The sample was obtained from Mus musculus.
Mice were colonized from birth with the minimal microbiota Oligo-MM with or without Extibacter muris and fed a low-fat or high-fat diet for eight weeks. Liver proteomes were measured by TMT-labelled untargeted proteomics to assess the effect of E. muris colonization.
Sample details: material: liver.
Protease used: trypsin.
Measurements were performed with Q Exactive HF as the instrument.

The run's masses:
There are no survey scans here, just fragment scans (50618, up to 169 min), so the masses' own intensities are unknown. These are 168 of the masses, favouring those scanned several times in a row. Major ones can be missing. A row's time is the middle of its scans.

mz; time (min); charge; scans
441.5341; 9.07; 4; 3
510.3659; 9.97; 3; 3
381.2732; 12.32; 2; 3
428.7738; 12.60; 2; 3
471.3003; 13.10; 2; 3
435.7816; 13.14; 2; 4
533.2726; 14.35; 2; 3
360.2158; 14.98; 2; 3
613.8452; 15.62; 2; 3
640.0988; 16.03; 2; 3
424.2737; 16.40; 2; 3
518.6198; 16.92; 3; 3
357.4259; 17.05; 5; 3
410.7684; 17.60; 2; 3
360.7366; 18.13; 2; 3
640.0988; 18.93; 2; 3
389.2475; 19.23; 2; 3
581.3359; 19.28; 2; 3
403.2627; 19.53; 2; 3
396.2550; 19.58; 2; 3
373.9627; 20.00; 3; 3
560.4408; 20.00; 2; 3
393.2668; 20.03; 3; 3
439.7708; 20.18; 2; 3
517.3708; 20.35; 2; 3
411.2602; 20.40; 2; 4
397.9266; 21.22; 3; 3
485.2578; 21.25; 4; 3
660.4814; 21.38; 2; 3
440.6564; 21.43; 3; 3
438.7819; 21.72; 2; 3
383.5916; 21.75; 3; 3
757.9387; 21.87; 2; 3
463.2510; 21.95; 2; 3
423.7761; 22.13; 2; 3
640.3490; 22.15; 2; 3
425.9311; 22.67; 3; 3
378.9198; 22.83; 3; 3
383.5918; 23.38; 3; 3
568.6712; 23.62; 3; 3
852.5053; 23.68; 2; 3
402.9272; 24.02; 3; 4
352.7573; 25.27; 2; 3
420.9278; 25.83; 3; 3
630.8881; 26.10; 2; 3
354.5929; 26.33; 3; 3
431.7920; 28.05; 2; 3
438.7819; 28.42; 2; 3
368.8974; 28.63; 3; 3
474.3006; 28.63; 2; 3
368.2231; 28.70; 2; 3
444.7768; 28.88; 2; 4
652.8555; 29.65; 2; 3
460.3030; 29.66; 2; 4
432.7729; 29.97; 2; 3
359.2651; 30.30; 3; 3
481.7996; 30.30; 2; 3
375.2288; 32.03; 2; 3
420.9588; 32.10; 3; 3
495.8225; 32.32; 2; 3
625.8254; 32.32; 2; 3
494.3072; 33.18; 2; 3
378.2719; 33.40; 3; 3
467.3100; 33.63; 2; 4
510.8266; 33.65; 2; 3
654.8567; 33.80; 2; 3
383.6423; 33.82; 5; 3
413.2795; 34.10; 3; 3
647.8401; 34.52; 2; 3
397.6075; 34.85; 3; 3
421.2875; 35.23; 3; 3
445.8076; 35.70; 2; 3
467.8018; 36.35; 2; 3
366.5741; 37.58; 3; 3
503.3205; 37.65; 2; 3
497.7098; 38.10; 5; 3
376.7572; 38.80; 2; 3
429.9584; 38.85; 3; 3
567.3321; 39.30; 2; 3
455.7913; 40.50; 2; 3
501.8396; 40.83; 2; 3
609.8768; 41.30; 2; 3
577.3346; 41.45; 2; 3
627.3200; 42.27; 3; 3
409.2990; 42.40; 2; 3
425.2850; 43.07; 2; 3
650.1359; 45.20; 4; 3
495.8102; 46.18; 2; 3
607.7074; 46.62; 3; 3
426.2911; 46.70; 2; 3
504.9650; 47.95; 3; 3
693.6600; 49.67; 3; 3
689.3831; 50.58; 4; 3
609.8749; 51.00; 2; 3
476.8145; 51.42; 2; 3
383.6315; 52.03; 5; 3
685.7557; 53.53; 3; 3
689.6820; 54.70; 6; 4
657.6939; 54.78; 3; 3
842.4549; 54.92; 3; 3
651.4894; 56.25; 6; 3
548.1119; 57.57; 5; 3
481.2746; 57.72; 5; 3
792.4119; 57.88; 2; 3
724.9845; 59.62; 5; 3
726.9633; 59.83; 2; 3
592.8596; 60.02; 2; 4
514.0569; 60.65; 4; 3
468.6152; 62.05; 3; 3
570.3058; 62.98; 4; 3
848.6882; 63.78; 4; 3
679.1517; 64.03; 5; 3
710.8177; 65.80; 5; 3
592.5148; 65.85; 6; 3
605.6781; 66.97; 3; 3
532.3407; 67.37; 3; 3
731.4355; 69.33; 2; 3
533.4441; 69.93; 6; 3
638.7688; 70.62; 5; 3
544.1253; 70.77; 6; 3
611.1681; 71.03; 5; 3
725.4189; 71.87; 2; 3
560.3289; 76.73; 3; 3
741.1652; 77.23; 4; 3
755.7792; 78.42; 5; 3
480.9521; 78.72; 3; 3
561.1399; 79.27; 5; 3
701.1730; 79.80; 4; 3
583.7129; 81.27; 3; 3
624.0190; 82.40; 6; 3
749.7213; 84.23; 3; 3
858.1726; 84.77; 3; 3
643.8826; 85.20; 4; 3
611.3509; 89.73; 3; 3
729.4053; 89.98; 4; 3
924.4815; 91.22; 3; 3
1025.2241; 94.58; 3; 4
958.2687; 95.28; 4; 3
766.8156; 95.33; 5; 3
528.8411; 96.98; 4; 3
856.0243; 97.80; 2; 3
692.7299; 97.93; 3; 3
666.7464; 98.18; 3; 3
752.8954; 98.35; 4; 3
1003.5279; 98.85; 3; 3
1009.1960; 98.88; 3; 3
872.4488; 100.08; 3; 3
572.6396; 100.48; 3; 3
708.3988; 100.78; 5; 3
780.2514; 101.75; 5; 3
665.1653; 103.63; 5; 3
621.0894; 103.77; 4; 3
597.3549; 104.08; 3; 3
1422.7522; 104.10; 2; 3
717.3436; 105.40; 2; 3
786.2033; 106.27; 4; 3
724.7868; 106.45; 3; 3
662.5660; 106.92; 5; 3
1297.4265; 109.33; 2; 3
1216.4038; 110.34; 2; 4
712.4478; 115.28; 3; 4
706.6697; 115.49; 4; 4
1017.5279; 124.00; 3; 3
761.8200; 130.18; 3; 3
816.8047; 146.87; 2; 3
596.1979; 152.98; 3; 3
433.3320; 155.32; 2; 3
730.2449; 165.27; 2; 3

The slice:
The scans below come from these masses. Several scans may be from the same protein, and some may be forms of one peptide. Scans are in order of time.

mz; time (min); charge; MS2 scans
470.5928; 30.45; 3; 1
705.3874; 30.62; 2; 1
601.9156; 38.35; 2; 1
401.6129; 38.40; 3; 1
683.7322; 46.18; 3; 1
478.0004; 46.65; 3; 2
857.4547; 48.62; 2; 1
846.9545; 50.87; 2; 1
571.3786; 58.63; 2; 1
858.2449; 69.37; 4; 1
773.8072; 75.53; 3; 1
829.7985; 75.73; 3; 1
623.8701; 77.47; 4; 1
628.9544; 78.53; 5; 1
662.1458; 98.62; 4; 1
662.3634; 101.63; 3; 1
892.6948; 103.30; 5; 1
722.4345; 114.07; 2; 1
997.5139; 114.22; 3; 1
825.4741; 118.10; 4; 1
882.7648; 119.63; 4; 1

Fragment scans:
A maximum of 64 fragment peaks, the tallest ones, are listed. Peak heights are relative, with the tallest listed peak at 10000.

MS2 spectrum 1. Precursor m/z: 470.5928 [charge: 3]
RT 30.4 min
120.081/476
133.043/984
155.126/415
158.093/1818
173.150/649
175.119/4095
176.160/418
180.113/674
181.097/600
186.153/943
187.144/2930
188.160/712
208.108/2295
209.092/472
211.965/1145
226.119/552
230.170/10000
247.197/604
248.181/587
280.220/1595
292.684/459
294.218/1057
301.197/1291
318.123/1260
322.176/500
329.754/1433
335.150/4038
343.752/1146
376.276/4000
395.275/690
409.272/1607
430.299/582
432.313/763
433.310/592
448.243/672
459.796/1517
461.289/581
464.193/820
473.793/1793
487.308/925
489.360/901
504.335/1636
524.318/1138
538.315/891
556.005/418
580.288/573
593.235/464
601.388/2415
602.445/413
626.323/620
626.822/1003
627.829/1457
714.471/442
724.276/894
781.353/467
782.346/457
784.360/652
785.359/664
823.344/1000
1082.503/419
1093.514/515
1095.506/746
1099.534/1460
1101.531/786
Top candidate: (+229.16)-K(+229.16)VMEEC(+57.02)R
Posterior probability: 0.99
Assigned peaks: 175.119 = y1; 335.150 = y2; 464.193 = y3; 593.235 = y4; 724.276 = y5; 823.344 = y6; 294.218 = b1^2; 343.752 = b2^2; 409.272 = b3^2; 473.793 = b4^2; 538.315 = b5^2; 158.093 = y1-17; 318.123 = y2-17; 133.043 = C(cam) immonium; 230.170 = cleaved tag

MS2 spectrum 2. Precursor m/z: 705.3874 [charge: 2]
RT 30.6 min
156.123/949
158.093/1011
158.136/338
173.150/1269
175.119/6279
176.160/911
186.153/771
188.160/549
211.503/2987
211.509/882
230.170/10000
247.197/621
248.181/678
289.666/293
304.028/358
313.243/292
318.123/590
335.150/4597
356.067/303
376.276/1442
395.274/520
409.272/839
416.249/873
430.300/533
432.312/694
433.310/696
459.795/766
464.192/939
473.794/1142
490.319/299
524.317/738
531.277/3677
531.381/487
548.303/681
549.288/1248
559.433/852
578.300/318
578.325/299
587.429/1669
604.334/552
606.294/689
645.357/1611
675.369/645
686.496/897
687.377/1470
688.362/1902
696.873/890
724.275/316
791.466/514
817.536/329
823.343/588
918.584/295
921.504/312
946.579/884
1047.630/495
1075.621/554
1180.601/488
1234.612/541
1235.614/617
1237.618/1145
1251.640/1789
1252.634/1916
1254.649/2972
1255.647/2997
Same neutral mass as scan 1, in a different charge state and at about the same time. Shared peaks include that scan's b4^2, y1, y2, y3, y5 and y6.
Top candidate: (+229.16)-K(+229.16)VMEEC(+57.02)R
Posterior probability: 0.99
Assigned peaks: 175.119 = y1; 335.150 = y2; 464.192 = y3; 724.275 = y5; 823.343 = y6; 587.429 = b1; 686.496 = b2; 817.536 = b3; 946.579 = b4; 473.794 = b4^2; 1075.621 = b5; 158.093 = y1-17; 318.123 = y2-17; 559.433 = a1; 918.584 = a4; 1047.630 = a5; 696.873 = precursor-17^2; 230.170 = cleaved tag

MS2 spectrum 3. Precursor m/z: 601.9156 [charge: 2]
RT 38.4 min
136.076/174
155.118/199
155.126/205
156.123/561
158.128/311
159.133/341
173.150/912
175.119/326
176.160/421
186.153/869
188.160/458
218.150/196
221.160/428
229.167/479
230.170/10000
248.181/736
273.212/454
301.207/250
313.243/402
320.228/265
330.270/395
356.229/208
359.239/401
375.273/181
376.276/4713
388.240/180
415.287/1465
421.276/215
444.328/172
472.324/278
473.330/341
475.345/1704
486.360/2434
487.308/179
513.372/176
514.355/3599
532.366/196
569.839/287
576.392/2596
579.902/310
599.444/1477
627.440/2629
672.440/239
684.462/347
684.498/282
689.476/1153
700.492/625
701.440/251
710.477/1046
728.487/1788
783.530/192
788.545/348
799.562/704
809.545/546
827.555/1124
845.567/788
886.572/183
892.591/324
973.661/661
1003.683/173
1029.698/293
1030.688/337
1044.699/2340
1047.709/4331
Top candidate: K(+229.16)GVITVK(+229.16)
Posterior probability: 0.65
Next best: (+229.16)-KGVITVK(+229.16) (confidence 0.25)
The peaks do not settle the modification site.
Assigned peaks, assuming the first: 376.276 = y1; 475.345 = y2; 576.392 = y3; 689.476 = y4; 788.545 = y5; 845.567 = y6; 415.287 = b2; 514.355 = b3; 627.440 = b4; 728.487 = b5; 827.555 = b6; 710.477 = b5-18; 809.545 = b6-18; 330.270 = a1; 486.360 = a3; 599.444 = a4; 700.492 = a5; 799.562 = a6; 230.170 = cleaved tag

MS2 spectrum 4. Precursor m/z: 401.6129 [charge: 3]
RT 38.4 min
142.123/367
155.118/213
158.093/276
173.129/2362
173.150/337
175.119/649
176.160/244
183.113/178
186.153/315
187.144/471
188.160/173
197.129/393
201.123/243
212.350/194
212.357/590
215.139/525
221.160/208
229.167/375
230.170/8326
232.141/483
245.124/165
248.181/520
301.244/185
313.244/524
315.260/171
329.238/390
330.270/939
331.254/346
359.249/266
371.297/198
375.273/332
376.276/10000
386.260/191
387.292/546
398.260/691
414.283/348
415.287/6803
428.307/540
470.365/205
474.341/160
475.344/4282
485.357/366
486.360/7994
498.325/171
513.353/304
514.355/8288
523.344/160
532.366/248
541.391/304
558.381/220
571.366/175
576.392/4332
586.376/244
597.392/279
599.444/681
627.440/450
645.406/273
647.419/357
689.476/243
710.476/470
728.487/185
Top candidate: K(+229.16)GVITVK(+229.16)
Posterior probability: 0.75
Next best: something else (confidence 0.25)
Assigned peaks: 376.276 = y1; 475.344 = y2; 576.392 = y3; 689.476 = y4; 415.287 = b2; 514.355 = b3; 627.440 = b4; 728.487 = b5; 414.283 = b6^2; 359.249 = y1-17; 558.381 = y3-18; 386.260 = y5-17^2; 398.260 = b2-17; 710.476 = b5-18; 330.270 = a1; 387.292 = a2; 486.360 = a3; 599.444 = a4; 173.129 = int. TV-28; 183.113 = int. TV-18; 187.144 = int. IT-28; 197.129 = int. IT-18; 201.123 = int. TV; 215.139 = int. IT; 230.170 = cleaved tag

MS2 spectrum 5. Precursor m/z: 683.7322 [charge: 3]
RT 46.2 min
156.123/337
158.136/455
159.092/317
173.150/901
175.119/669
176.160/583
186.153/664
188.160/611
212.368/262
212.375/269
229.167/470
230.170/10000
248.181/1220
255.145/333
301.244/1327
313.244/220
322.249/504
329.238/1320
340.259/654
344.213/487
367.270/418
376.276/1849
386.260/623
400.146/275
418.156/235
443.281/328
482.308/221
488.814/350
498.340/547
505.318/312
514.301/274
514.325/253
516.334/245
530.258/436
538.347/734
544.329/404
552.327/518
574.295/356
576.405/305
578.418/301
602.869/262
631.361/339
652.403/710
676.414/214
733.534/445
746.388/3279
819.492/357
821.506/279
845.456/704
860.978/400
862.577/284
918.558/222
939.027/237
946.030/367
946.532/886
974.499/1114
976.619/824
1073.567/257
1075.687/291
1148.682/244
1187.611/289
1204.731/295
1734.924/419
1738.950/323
Top candidate: (+229.16)-VGGTSDVEVNEK(+229.16)K(+229.16)
Posterior probability: 0.99
Assigned peaks: 376.276 = y1; 733.534 = y2; 367.270 = y2^2; 862.577 = y3; 976.619 = y4; 488.814 = y4^2; 1075.687 = y5; 538.347 = y5^2; 1204.731 = y6; 602.869 = y6^2; 652.403 = y7^2; 860.978 = y12^2; 329.238 = b1; 386.260 = b2; 443.281 = b3; 544.329 = b4; 631.361 = b5; 746.388 = b6; 845.456 = b7; 974.499 = b8; 1073.567 = b9; 1187.611 = b10; 301.244 = a1; 516.334 = a4; 230.170 = cleaved tag

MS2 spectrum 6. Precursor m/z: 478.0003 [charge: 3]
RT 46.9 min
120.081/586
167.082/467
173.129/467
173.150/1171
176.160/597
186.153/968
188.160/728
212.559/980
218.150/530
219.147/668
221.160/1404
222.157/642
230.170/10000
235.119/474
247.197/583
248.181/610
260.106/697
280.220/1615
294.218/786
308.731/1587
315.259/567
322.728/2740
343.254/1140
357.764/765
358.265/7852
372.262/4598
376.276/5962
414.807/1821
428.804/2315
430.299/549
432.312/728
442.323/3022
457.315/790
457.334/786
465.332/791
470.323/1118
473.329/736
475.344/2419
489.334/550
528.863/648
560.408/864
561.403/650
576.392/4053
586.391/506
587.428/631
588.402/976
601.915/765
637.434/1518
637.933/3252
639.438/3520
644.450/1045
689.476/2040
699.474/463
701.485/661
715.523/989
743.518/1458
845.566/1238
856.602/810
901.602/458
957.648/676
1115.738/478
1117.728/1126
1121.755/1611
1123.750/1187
Top candidate: (+229.16)-K(+229.16)GVITVK(+229.16)
Posterior probability: 0.99
Assigned peaks: 376.276 = y1; 475.344 = y2; 576.392 = y3; 689.476 = y4; 845.566 = y6; 587.428 = b1; 294.218 = b1^2; 644.450 = b2; 322.728 = b2^2; 743.518 = b3; 372.262 = b3^2; 856.602 = b4; 428.804 = b4^2; 957.648 = b5; 528.863 = b6^2; 358.265 = y1-18; 457.334 = y2-18; 470.323 = b5-18^2; 715.523 = a3; 230.170 = cleaved tag

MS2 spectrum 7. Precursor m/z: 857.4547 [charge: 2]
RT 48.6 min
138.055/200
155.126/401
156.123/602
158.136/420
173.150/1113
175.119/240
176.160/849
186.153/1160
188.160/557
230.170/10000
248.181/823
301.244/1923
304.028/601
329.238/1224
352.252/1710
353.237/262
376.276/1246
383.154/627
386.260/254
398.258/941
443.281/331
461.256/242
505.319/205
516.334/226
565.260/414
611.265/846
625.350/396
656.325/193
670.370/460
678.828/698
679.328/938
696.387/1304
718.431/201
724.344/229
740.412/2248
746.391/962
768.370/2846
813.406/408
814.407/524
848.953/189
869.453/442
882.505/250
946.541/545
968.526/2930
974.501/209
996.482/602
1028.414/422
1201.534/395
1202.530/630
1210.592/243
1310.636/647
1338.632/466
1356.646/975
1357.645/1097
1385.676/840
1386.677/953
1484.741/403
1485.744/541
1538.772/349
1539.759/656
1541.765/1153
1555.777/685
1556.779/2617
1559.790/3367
Compared with scan 5, this peptide measures about 335.28 Da lighter. Recurring here: scan 5's b1, b2, b3, b6, b8 and y1. Moved by the same mass: that scan's y5 to 740.412 (y4 here), y6 to 869.453 (y5 here).
Top candidate: (+229.16)-VGGTSDVEVNEK(+229.16), carrying a sodium ion in place of a proton (+21.982 Da) at an undetermined site
Posterior probability: 0.90
Assigned peaks: 376.276 = y1; 740.412 = y4; 869.453 = y5; 968.526 = y6; 1385.676 = y11; 329.238 = b1; 386.260 = b2; 443.281 = b3; 746.391 = b6; 974.501 = b8; 1338.632 = b11; 1310.636 = y10-18; 301.244 = a1; 230.170 = cleaved tag; 1386.677 = y11 13C

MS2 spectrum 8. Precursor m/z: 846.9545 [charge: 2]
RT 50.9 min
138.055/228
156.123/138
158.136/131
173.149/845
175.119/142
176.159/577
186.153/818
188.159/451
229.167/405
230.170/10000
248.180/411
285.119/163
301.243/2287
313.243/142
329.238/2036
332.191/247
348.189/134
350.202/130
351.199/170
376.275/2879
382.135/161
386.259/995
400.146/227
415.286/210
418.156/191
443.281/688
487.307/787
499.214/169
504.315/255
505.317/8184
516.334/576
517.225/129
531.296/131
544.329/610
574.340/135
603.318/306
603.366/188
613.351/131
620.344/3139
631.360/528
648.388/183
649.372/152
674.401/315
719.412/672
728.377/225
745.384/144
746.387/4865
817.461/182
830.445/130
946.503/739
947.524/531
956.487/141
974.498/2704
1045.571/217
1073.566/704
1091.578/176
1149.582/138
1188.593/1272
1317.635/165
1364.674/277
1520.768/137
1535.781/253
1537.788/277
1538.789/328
Compared with scan 7, the neutral mass is about 21.00 Da lighter. The peaks in common include that scan's b1, b2, b3, b6, b8 and y1. Shifted by that mass: that scan's b11 to 1317.635, y4 to 719.412, y6 to 947.524, y11 to 1364.674.
Top candidate: (+229.16)-VGGTSDVEVN(+0.98)EK(+229.16)
Posterior probability: 0.99
Assigned peaks: 376.275 = y1; 505.317 = y2; 620.344 = y3; 719.412 = y4; 947.524 = y6; 1149.582 = y8; 1364.674 = y11; 329.238 = b1; 386.259 = b2; 443.281 = b3; 544.329 = b4; 631.360 = b5; 746.387 = b6; 974.498 = b8; 1073.566 = b9; 1188.593 = b10; 1317.635 = b11; 487.307 = y2-18; 603.318 = y3-17; 830.445 = y5-18; 613.351 = b5-18; 728.377 = b6-18; 956.487 = b8-18; 301.243 = a1; 415.286 = a3; 516.334 = a4; 603.366 = a5; 946.503 = a8; 1045.571 = a9; 230.170 = cleaved tag

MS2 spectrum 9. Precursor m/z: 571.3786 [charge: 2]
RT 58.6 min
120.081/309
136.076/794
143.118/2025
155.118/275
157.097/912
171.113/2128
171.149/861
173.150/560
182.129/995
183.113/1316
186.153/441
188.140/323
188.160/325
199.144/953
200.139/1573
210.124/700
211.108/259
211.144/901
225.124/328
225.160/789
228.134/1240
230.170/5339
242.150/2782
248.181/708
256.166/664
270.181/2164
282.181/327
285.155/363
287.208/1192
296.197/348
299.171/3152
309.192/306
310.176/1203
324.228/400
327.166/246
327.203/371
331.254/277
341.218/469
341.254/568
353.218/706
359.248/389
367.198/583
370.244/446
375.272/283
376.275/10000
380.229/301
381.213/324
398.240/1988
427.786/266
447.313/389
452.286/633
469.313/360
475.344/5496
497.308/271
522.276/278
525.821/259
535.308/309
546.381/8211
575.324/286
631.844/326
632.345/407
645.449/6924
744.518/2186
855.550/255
Top candidate: VGLQVVAVK(+229.16)
Posterior probability: 0.99
Assigned peaks: 376.275 = y1; 475.344 = y2; 546.381 = y3; 645.449 = y4; 744.518 = y5; 157.097 = b2; 270.181 = b3; 398.240 = b4; 497.308 = b5; 359.248 = y1-17; 855.550 = y6-17; 380.229 = b4-18; 381.213 = b4-17; 370.244 = a4; 469.313 = a5; 143.118 = int. GL-28; 171.113 = int. GL; 171.149 = int. VV-28; 199.144 = int. VV; 200.139 = int. QV-28; 228.134 = int. QV; 242.150 = int. LQ; 299.171 = int. GLQ; 327.203 = int. QVV; 341.218 = int. LQV; 230.170 = cleaved tag

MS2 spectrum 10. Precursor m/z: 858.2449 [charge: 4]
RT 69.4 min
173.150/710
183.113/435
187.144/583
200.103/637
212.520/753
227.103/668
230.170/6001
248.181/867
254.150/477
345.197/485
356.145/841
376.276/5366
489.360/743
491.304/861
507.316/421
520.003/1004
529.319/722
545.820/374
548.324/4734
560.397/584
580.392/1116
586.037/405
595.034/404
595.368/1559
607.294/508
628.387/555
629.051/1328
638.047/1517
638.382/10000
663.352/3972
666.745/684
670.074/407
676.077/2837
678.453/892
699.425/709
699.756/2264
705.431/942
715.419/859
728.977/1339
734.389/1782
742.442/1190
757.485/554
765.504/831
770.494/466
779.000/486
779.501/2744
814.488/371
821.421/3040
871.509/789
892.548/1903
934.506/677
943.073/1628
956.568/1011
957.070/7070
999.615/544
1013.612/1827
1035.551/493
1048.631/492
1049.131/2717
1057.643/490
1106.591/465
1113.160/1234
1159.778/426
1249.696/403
Top candidate: (+229.16)-K(+229.16)QSK(+229.16)PVTTPEEIAQVATISAN(+0.98)GDK(+229.16)
Posterior probability: 0.99
Assigned peaks: 376.276 = y1; 491.304 = y2; 548.324 = y3; 663.352 = y4; 734.389 = y5; 821.421 = y6; 934.506 = y7; 1035.551 = y8; 1106.591 = y9; 1159.778 = b4; 580.392 = b4^2; 678.453 = b6^2; 728.977 = b7^2; 779.501 = b8^2; 520.003 = b8^3; 892.548 = b10^2; 595.368 = b10^3; 957.070 = b11^2; 638.382 = b11^3; 1013.612 = b12^2; 676.077 = b12^3; 1049.131 = b13^2; 699.756 = b13^3; 1113.160 = b14^2; 742.442 = b14^3; 770.494 = b8-18^2; 200.103 = int. AQ; 227.103 = int. PE; 356.145 = int. PEE; 230.170 = cleaved tag

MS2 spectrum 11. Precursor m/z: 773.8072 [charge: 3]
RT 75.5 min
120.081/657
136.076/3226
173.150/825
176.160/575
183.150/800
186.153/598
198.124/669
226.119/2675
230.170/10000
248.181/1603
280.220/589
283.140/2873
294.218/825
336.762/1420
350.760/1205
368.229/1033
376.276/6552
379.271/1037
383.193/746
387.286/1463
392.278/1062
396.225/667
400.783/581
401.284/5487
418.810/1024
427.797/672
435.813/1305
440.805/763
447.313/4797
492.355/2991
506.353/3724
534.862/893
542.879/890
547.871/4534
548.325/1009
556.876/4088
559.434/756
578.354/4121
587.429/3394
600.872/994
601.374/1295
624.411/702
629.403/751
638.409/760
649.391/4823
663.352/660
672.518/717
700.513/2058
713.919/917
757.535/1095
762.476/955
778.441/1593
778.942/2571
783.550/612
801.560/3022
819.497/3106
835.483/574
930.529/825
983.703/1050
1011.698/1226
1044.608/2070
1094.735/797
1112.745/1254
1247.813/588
Top candidate: (+229.16)-K(+229.16)LTPITYPQGLAMAK(+229.16)
Posterior probability: 0.99
Assigned peaks: 376.276 = y1; 447.313 = y2; 578.354 = y3; 649.391 = y4; 762.476 = y5; 819.497 = y6; 1044.608 = y8; 587.429 = b1; 294.218 = b1^2; 700.513 = b2; 350.760 = b2^2; 801.560 = b3; 401.284 = b3^2; 1011.698 = b5; 506.353 = b5^2; 1112.745 = b6; 556.876 = b6^2; 638.409 = b7^2; 930.529 = y7-17; 783.550 = b3-18; 392.278 = b3-18^2; 440.805 = b4-18^2; 1094.735 = b6-18; 547.871 = b6-18^2; 629.403 = b7-18^2; 559.434 = a1; 672.518 = a2; 983.703 = a5; 198.124 = int. PQ-28; 226.119 = int. PQ; 283.140 = int. PQG; 396.225 = int. PQGL; 136.076 = Y immonium; 230.170 = cleaved tag

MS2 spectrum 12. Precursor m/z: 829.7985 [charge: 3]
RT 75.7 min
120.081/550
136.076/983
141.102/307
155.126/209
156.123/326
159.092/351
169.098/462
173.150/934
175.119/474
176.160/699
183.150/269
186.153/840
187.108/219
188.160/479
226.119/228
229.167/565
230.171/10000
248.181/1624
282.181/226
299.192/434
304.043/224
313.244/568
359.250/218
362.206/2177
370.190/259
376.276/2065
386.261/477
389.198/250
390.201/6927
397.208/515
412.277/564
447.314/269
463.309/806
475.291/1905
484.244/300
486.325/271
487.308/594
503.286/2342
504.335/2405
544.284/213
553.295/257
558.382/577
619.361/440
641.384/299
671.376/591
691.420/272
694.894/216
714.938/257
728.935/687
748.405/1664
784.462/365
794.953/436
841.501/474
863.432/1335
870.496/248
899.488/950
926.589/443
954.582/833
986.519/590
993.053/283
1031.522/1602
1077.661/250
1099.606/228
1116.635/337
Top candidate: (+229.16)-C(+57.02)IPALDSLK(+229.16)PAN(+0.98)EDQK(+229.16)
Posterior probability: 0.99
Assigned peaks: 376.276 = y1; 504.335 = y2; 619.361 = y3; 748.405 = y4; 863.432 = y5; 1031.522 = y7; 694.894 = y8^2; 794.953 = y10^2; 993.053 = y14^2; 390.201 = b1; 503.286 = b2; 671.376 = b4; 784.462 = b5; 899.488 = b6; 986.519 = b7; 1099.606 = b8; 728.935 = b9^2; 870.496 = b12^2; 359.250 = y1-17; 486.325 = y2-18; 487.308 = y2-17; 362.206 = a1; 475.291 = a2; 141.102 = int. PA-28; 169.098 = int. PA; 282.181 = int. IPA; 397.208 = int. PALD; 484.244 = int. PALDS; 558.382 = int. SLK(+229.16); 641.384 = int. K(+229.16)PAN(+0.98); 230.171 = cleaved tag

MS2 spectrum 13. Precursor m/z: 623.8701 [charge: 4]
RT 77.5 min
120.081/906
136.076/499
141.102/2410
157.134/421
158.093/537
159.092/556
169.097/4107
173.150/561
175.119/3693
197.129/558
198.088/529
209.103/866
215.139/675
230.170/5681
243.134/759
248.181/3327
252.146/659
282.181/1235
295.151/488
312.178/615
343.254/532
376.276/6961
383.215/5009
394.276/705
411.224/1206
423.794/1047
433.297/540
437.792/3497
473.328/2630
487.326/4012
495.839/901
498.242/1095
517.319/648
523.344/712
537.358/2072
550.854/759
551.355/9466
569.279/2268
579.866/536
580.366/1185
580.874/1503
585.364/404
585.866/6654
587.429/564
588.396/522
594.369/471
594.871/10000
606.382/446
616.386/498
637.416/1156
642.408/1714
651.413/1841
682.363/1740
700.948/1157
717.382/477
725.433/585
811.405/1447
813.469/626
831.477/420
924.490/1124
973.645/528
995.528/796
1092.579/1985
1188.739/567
Top candidate: (+229.16)-K(+229.16)ISSVQSIVPALEIAN(+0.98)AHR
Posterior probability: 0.99
Assigned peaks: 175.119 = y1; 312.178 = y2; 383.215 = y3; 498.242 = y4; 569.279 = y5; 682.363 = y6; 811.405 = y7; 924.490 = y8; 995.528 = y9; 1092.579 = y10; 587.429 = b1; 394.276 = b3^2; 437.792 = b4^2; 973.645 = b5; 487.326 = b5^2; 551.355 = b6^2; 1188.739 = b7; 594.871 = b7^2; 651.413 = b8^2; 700.948 = b9^2; 158.093 = y1-17; 295.151 = y2-17; 585.866 = b7-18^2; 642.408 = b8-18^2; 141.102 = int. PA-28; 169.097 = int. PA; 197.129 = int. VP; 209.103 = int. AH; 215.139 = int. LE-28; 243.134 = int. LE; 282.181 = int. PAL; 411.224 = int. PALE; 230.170 = cleaved tag

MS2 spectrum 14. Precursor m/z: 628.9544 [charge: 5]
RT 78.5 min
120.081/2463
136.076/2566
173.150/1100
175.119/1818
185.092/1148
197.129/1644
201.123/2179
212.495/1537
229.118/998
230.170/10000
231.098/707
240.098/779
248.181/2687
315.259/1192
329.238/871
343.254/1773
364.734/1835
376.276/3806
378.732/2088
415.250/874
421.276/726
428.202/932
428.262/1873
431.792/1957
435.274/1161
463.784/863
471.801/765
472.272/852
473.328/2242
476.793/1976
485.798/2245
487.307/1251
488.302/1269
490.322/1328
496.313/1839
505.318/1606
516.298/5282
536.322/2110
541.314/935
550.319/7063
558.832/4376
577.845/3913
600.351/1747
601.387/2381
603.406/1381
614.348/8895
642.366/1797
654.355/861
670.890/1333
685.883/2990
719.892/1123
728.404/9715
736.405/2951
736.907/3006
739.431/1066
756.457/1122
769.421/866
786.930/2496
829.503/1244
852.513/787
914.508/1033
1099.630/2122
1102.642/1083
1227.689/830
Top candidate: (+229.16)-RIQEITEQLDITTSEYEK(+229.16)EK(+229.16)
Posterior probability: 0.99
Assigned peaks: 376.276 = y1; 505.318 = y2; 431.792 = y3^2; 496.313 = y4^2; 577.845 = y5^2; 642.366 = y6^2; 685.883 = y7^2; 736.405 = y8^2; 786.930 = y9^2; 756.457 = b4; 378.732 = b4^2; 435.274 = b5^2; 485.798 = b6^2; 1099.630 = b7; 550.319 = b7^2; 1227.689 = b8; 614.348 = b8^2; 670.890 = b9^2; 728.404 = b10^2; 487.307 = y2-18; 739.431 = b4-17; 852.513 = b5-17; 476.793 = b6-18^2; 541.314 = b7-18^2; 719.892 = b10-17^2; 201.123 = int. LD-28; 229.118 = int. LD; 231.098 = int. TE; 136.076 = Y immonium; 230.170 = cleaved tag; 736.907 = y8^2 13C

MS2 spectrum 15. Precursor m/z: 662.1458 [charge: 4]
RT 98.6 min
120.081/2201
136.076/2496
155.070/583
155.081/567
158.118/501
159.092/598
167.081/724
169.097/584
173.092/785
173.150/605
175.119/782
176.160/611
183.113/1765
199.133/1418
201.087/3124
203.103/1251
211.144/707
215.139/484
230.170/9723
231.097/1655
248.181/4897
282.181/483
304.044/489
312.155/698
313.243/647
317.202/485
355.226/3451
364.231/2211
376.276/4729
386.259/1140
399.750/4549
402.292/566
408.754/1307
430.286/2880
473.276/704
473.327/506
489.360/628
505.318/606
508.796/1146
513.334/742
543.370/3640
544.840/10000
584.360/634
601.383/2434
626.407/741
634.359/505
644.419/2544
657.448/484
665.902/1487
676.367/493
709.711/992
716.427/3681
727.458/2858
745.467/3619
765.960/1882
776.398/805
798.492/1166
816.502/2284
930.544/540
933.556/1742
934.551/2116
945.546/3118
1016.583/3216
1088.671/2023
Top candidate: (+229.16)-SLLTTAEAVVTEIPK(+229.16)EEK(+229.16)
Posterior probability: 0.99
Assigned peaks: 376.276 = y1; 505.318 = y2; 634.359 = y3; 1088.671 = y5; 544.840 = y5^2; 601.383 = y6^2; 665.902 = y7^2; 716.427 = y8^2; 765.960 = y9^2; 317.202 = b1; 430.286 = b2; 543.370 = b3; 644.419 = b4; 745.467 = b5; 816.502 = b6; 945.546 = b7; 1016.583 = b8; 626.407 = b4-18; 727.458 = b5-18; 798.492 = b6-18; 402.292 = a2; 155.081 = int. TA-18; 173.092 = int. TA; 201.087 = int. AE; 203.103 = int. TT; 211.144 = int. IP; 215.139 = int. LT; 231.097 = int. TE; 584.360 = int. PK(+229.16)E; 230.170 = cleaved tag

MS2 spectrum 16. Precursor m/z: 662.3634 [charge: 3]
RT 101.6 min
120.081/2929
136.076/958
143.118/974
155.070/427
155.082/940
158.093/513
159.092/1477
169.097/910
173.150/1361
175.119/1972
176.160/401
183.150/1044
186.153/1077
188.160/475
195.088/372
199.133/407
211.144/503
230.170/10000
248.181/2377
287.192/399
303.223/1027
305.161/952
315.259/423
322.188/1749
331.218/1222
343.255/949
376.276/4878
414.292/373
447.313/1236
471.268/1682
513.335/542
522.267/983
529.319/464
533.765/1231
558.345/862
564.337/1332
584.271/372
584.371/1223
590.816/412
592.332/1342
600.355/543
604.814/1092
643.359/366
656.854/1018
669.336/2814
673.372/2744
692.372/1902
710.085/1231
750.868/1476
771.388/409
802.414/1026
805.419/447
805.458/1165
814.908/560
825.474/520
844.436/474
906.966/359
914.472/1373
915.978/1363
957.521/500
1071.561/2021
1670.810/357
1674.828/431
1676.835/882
Top candidate: (+229.16)-TLNDELEIIEGMK(+229.16) plus a sodium ion in place of a proton (+21.982 Da), site not determined
Posterior probability: 0.90
Assigned peaks: 376.276 = y1; 564.337 = y3; 471.268 = y6^2; 592.332 = y8^2; 656.854 = y9^2; 771.388 = y11^2; 331.218 = b1; 558.345 = b3; 673.372 = b4; 802.414 = b5; 303.223 = a1; 230.170 = cleaved tag

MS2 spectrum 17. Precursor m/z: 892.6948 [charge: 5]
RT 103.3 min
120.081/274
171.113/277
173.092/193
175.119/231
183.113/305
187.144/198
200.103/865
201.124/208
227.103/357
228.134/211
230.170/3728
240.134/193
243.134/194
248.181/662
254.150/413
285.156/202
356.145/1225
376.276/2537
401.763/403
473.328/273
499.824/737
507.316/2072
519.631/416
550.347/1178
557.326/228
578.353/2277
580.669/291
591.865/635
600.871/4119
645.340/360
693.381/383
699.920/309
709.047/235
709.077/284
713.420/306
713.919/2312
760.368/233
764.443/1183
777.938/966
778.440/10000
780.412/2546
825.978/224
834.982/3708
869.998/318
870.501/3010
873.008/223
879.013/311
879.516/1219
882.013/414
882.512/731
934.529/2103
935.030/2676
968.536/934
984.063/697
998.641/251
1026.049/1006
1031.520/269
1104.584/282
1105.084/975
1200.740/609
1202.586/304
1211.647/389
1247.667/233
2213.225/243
Top candidate: (+229.16)-QSK(+229.16)PVTTPEEIAQVATISAN(+0.98)GDK(+229.16)DIGNIISDAMK(+229.16)
Posterior probability: 0.75
Next best: (+229.16)-QSK(+229.16)PVTTPEEIAQVATISANGDK(+229.16)DIGN(+0.98)IISDAMK(+229.16) (confidence 0.20)
The peaks do not settle the modification site.
Assigned peaks, assuming the first: 376.276 = y1; 507.316 = y2; 578.353 = y3; 693.381 = y4; 780.412 = y5; 882.013 = y12^2; 1104.584 = y17^2; 1211.647 = y19^2; 401.763 = b3^2; 998.641 = b5; 499.824 = b5^2; 550.347 = b6^2; 1200.740 = b7; 600.871 = b7^2; 713.919 = b9^2; 778.440 = b10^2; 834.982 = b11^2; 870.501 = b12^2; 934.529 = b13^2; 984.063 = b14^2; 873.008 = y12-18^2; 591.865 = b7-18^2; 825.978 = b11-18^2; 171.113 = int. VA; 173.092 = int. AT; 183.113 = int. VT-18; 200.103 = int. AQ; 201.124 = int. VT; 227.103 = int. PE; 228.134 = int. QV; 243.134 = int. EI; 285.156 = int. IGN; 356.145 = int. PEE; 645.340 = int. N(+0.98)GDK(+229.16); 230.170 = cleaved tag; 882.512 = y12^2 13C; 935.030 = b13^2 13C

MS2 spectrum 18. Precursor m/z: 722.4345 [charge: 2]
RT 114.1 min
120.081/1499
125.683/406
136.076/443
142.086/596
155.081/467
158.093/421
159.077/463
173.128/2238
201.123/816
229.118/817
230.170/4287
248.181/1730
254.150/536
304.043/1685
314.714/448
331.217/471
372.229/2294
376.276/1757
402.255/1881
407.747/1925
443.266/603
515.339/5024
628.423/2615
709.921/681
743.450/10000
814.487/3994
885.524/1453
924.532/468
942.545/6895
Top candidate: (+229.16)-TALLDAAGVASLL
Posterior probability: 0.99
Assigned peaks: 331.217 = b1; 402.255 = b2; 515.339 = b3; 628.423 = b4; 743.450 = b5; 814.487 = b6; 885.524 = b7; 942.545 = b8; 924.532 = b8-18; 159.077 = int. AS; 173.128 = int. SL-28; 201.123 = int. SL; 229.118 = int. LD; 230.170 = cleaved tag

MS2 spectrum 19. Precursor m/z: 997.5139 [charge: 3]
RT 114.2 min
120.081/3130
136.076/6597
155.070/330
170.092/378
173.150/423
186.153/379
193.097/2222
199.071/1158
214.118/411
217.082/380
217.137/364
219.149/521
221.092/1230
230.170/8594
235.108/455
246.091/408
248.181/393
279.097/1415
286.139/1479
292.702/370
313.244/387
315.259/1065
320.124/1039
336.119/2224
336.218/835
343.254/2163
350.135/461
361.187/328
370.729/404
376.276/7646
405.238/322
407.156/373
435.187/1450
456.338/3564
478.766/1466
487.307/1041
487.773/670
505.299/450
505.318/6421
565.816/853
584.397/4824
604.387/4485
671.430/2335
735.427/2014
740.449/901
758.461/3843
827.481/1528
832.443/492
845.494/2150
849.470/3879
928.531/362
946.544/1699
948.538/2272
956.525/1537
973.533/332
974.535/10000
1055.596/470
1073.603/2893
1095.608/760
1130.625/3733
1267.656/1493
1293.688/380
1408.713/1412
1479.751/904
Top candidate: (+229.16)-ILQSSSEVGYDAMLGDFVNMVEK(+229.16)
Posterior probability: 0.99
Assigned peaks: 376.276 = y1; 505.318 = y2; 604.387 = y3; 735.427 = y4; 849.470 = y5; 948.538 = y6; 1095.608 = y7; 1267.656 = y9; 343.254 = b1; 456.338 = b2; 584.397 = b3; 671.430 = b4; 758.461 = b5; 845.494 = b6; 974.535 = b7; 1073.603 = b8; 1130.625 = b9; 1293.688 = b10; 1408.713 = b11; 1479.751 = b12; 487.307 = y2-18; 832.443 = y5-17; 740.449 = b5-18; 827.481 = b6-18; 956.525 = b7-18; 1055.596 = b8-18; 315.259 = a1; 946.544 = a7; 193.097 = int. GY-28; 199.071 = int. SE-18; 214.118 = int. VN; 217.082 = int. SE; 221.092 = int. GY; 246.091 = int. NM; 279.097 = int. YD; 286.139 = int. EVG; 320.124 = int. GDF; 336.119 = int. GYD; 350.135 = int. YDA; 361.187 = int. FVN; 407.156 = int. GYDA; 435.187 = int. VGYD; 120.081 = F immonium; 136.076 = Y immonium; 230.170 = cleaved tag

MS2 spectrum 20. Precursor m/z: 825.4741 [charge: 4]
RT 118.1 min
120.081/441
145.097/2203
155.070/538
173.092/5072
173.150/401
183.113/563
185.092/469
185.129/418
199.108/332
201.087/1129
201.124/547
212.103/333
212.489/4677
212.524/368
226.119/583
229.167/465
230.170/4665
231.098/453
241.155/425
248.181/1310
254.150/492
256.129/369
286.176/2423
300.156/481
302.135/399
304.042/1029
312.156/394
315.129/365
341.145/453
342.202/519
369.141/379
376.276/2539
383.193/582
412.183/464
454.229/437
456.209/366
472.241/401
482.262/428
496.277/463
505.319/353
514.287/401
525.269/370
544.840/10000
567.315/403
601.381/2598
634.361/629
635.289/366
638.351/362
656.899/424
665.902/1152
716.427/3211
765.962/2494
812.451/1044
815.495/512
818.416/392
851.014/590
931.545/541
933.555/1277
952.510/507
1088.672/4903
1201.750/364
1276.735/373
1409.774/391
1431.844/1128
Relative to scan 15, the neutral mass is about 653.31 Da heavier. Recurring here: that scan's y2, y3, y5, y5^2, y6^2, y7^2, y8^2 and y9^2.
Top candidate: TALLDAAGVASLLTTAEAVVTEIPK(+229.16)EEK(+229.16)
Posterior probability: 0.99
Assigned peaks: 376.276 = y1; 505.319 = y2; 634.361 = y3; 1088.672 = y5; 544.840 = y5^2; 1201.750 = y6; 601.381 = y6^2; 665.902 = y7^2; 1431.844 = y8; 716.427 = y8^2; 765.962 = y9^2; 815.495 = y10^2; 851.014 = y11^2; 173.092 = b2; 286.176 = b3; 514.287 = b5; 812.451 = b9; 656.899 = y7-18^2; 496.277 = b5-18; 567.315 = b6-18; 638.351 = b7-18; 952.510 = b11-18; 145.097 = a2; 183.113 = int. SL-18; 185.129 = int. AL; 201.087 = int. AE; 201.124 = int. SL; 231.098 = int. TE; 300.156 = int. LDA; 302.135 = int. TAE; 315.129 = int. DAAG; 342.202 = int. LLD; 230.170 = cleaved tag

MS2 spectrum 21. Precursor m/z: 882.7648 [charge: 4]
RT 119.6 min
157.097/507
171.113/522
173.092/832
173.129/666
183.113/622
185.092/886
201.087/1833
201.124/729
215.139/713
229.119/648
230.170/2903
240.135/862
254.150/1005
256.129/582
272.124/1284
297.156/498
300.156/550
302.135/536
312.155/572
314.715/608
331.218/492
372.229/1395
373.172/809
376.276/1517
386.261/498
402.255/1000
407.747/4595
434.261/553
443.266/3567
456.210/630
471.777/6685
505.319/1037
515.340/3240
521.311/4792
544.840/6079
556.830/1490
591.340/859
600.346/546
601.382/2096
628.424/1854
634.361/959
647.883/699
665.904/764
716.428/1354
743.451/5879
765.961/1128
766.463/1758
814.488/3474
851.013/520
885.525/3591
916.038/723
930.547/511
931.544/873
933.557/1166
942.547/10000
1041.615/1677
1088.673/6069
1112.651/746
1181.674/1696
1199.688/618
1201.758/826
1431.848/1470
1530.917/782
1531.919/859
Compared with scan 20, the neutral mass is about 229.16 Da heavier. Shared peaks include that scan's y5^2, y6, y6^2, y7^2, y8, y8^2, y9^2 and y11^2. Shifted by that mass: scan 20's b2 to 402.255, b3 to 515.340, b5 to 743.451, b9 to 1041.615.
Top candidate: (+229.16)-TALLDAAGVASLLTTAEAVVTEIPK(+229.16)EEK(+229.16)
Posterior probability: 0.99
Assigned peaks: 376.276 = y1; 505.319 = y2; 634.361 = y3; 1088.673 = y5; 544.840 = y5^2; 1201.758 = y6; 601.382 = y6^2; 665.904 = y7^2; 1431.848 = y8; 716.428 = y8^2; 1530.917 = y9; 765.961 = y9^2; 851.013 = y11^2; 331.218 = b1; 402.255 = b2; 515.340 = b3; 628.424 = b4; 743.451 = b5; 814.488 = b6; 885.525 = b7; 942.547 = b8; 1041.615 = b9; 1112.651 = b10; 1199.688 = b11; 1181.674 = b11-18; 157.097 = int. GV; 171.113 = int. VA; 173.092 = int. TA; 173.129 = int. SL-28; 183.113 = int. SL-18; 201.087 = int. AE; 201.124 = int. SL; 215.139 = int. LT; 229.119 = int. LD; 272.124 = int. AEA; 300.156 = int. LDA; 302.135 = int. TAE; 373.172 = int. TAEA; 230.170 = cleaved tag; 766.463 = y9^2 13C; 1531.919 = y9 13C

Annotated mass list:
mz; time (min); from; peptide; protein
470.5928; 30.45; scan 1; (+229.16)-K(+229.16)VMEEC(+57.02)R; Vapb
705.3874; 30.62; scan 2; (+229.16)-K(+229.16)VMEEC(+57.02)R; Vapb
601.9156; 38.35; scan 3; K(+229.16)GVITVK(+229.16) (site uncertain); Hspd1
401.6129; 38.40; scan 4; K(+229.16)GVITVK(+229.16) (uncertain); Hspd1, if the peptide is right
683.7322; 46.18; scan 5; (+229.16)-VGGTSDVEVNEK(+229.16)K(+229.16); Hspd1
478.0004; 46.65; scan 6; (+229.16)-K(+229.16)GVITVK(+229.16); Hspd1
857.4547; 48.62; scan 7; (+229.16)-VGGTSDVEVNEK(+229.16) with a sodium ion in place of a proton (+21.982 Da); the site is not settled; Hspd1
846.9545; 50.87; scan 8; (+229.16)-VGGTSDVEVN(+0.98)EK(+229.16); Hspd1
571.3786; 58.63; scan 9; VGLQVVAVK(+229.16); Hspd1
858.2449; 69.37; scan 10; (+229.16)-K(+229.16)QSK(+229.16)PVTTPEEIAQVATISAN(+0.98)GDK(+229.16); Hspd1
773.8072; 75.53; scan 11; (+229.16)-K(+229.16)LTPITYPQGLAMAK(+229.16); Rac1
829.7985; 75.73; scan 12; (+229.16)-C(+57.02)IPALDSLK(+229.16)PAN(+0.98)EDQK(+229.16); Hspd1
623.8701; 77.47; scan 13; (+229.16)-K(+229.16)ISSVQSIVPALEIAN(+0.98)AHR; Hspd1
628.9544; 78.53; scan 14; (+229.16)-RIQEITEQLDITTSEYEK(+229.16)EK(+229.16); Hspd1
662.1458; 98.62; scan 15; (+229.16)-SLLTTAEAVVTEIPK(+229.16)EEK(+229.16); Hspd1
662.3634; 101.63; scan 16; (+229.16)-TLNDELEIIEGMK(+229.16) plus a sodium ion in place of a proton (+21.982 Da), site not determined; Hspd1
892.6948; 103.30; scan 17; (+229.16)-QSK(+229.16)PVTTPEEIAQVATISAN(+0.98)GDK(+229.16)DIGNIISDAMK(+229.16) (site uncertain); Hspd1
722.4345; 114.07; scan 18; (+229.16)-TALLDAAGVASLL; Hspd1
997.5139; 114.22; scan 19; (+229.16)-ILQSSSEVGYDAMLGDFVNMVEK(+229.16); Hspd1
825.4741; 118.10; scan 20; TALLDAAGVASLLTTAEAVVTEIPK(+229.16)EEK(+229.16); Hspd1
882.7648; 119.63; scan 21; (+229.16)-TALLDAAGVASLLTTAEAVVTEIPK(+229.16)EEK(+229.16); Hspd1

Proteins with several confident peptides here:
- Scans 3, 5, 6, 7, 8, 9, 10, 12, 13, 14, 15, 16, 17, 18, 19, 20 and 21: 14 peptides of 60 kDa heat shock protein, mitochondrial (Hspd1, P63038). These scans cover residues 157-191, 196-202, 206-218, 250-268, 293-301, 370-389, 406-418, 447-462, 494-516 and 527-554 of its 573 residues. Scan 4 may belong here too.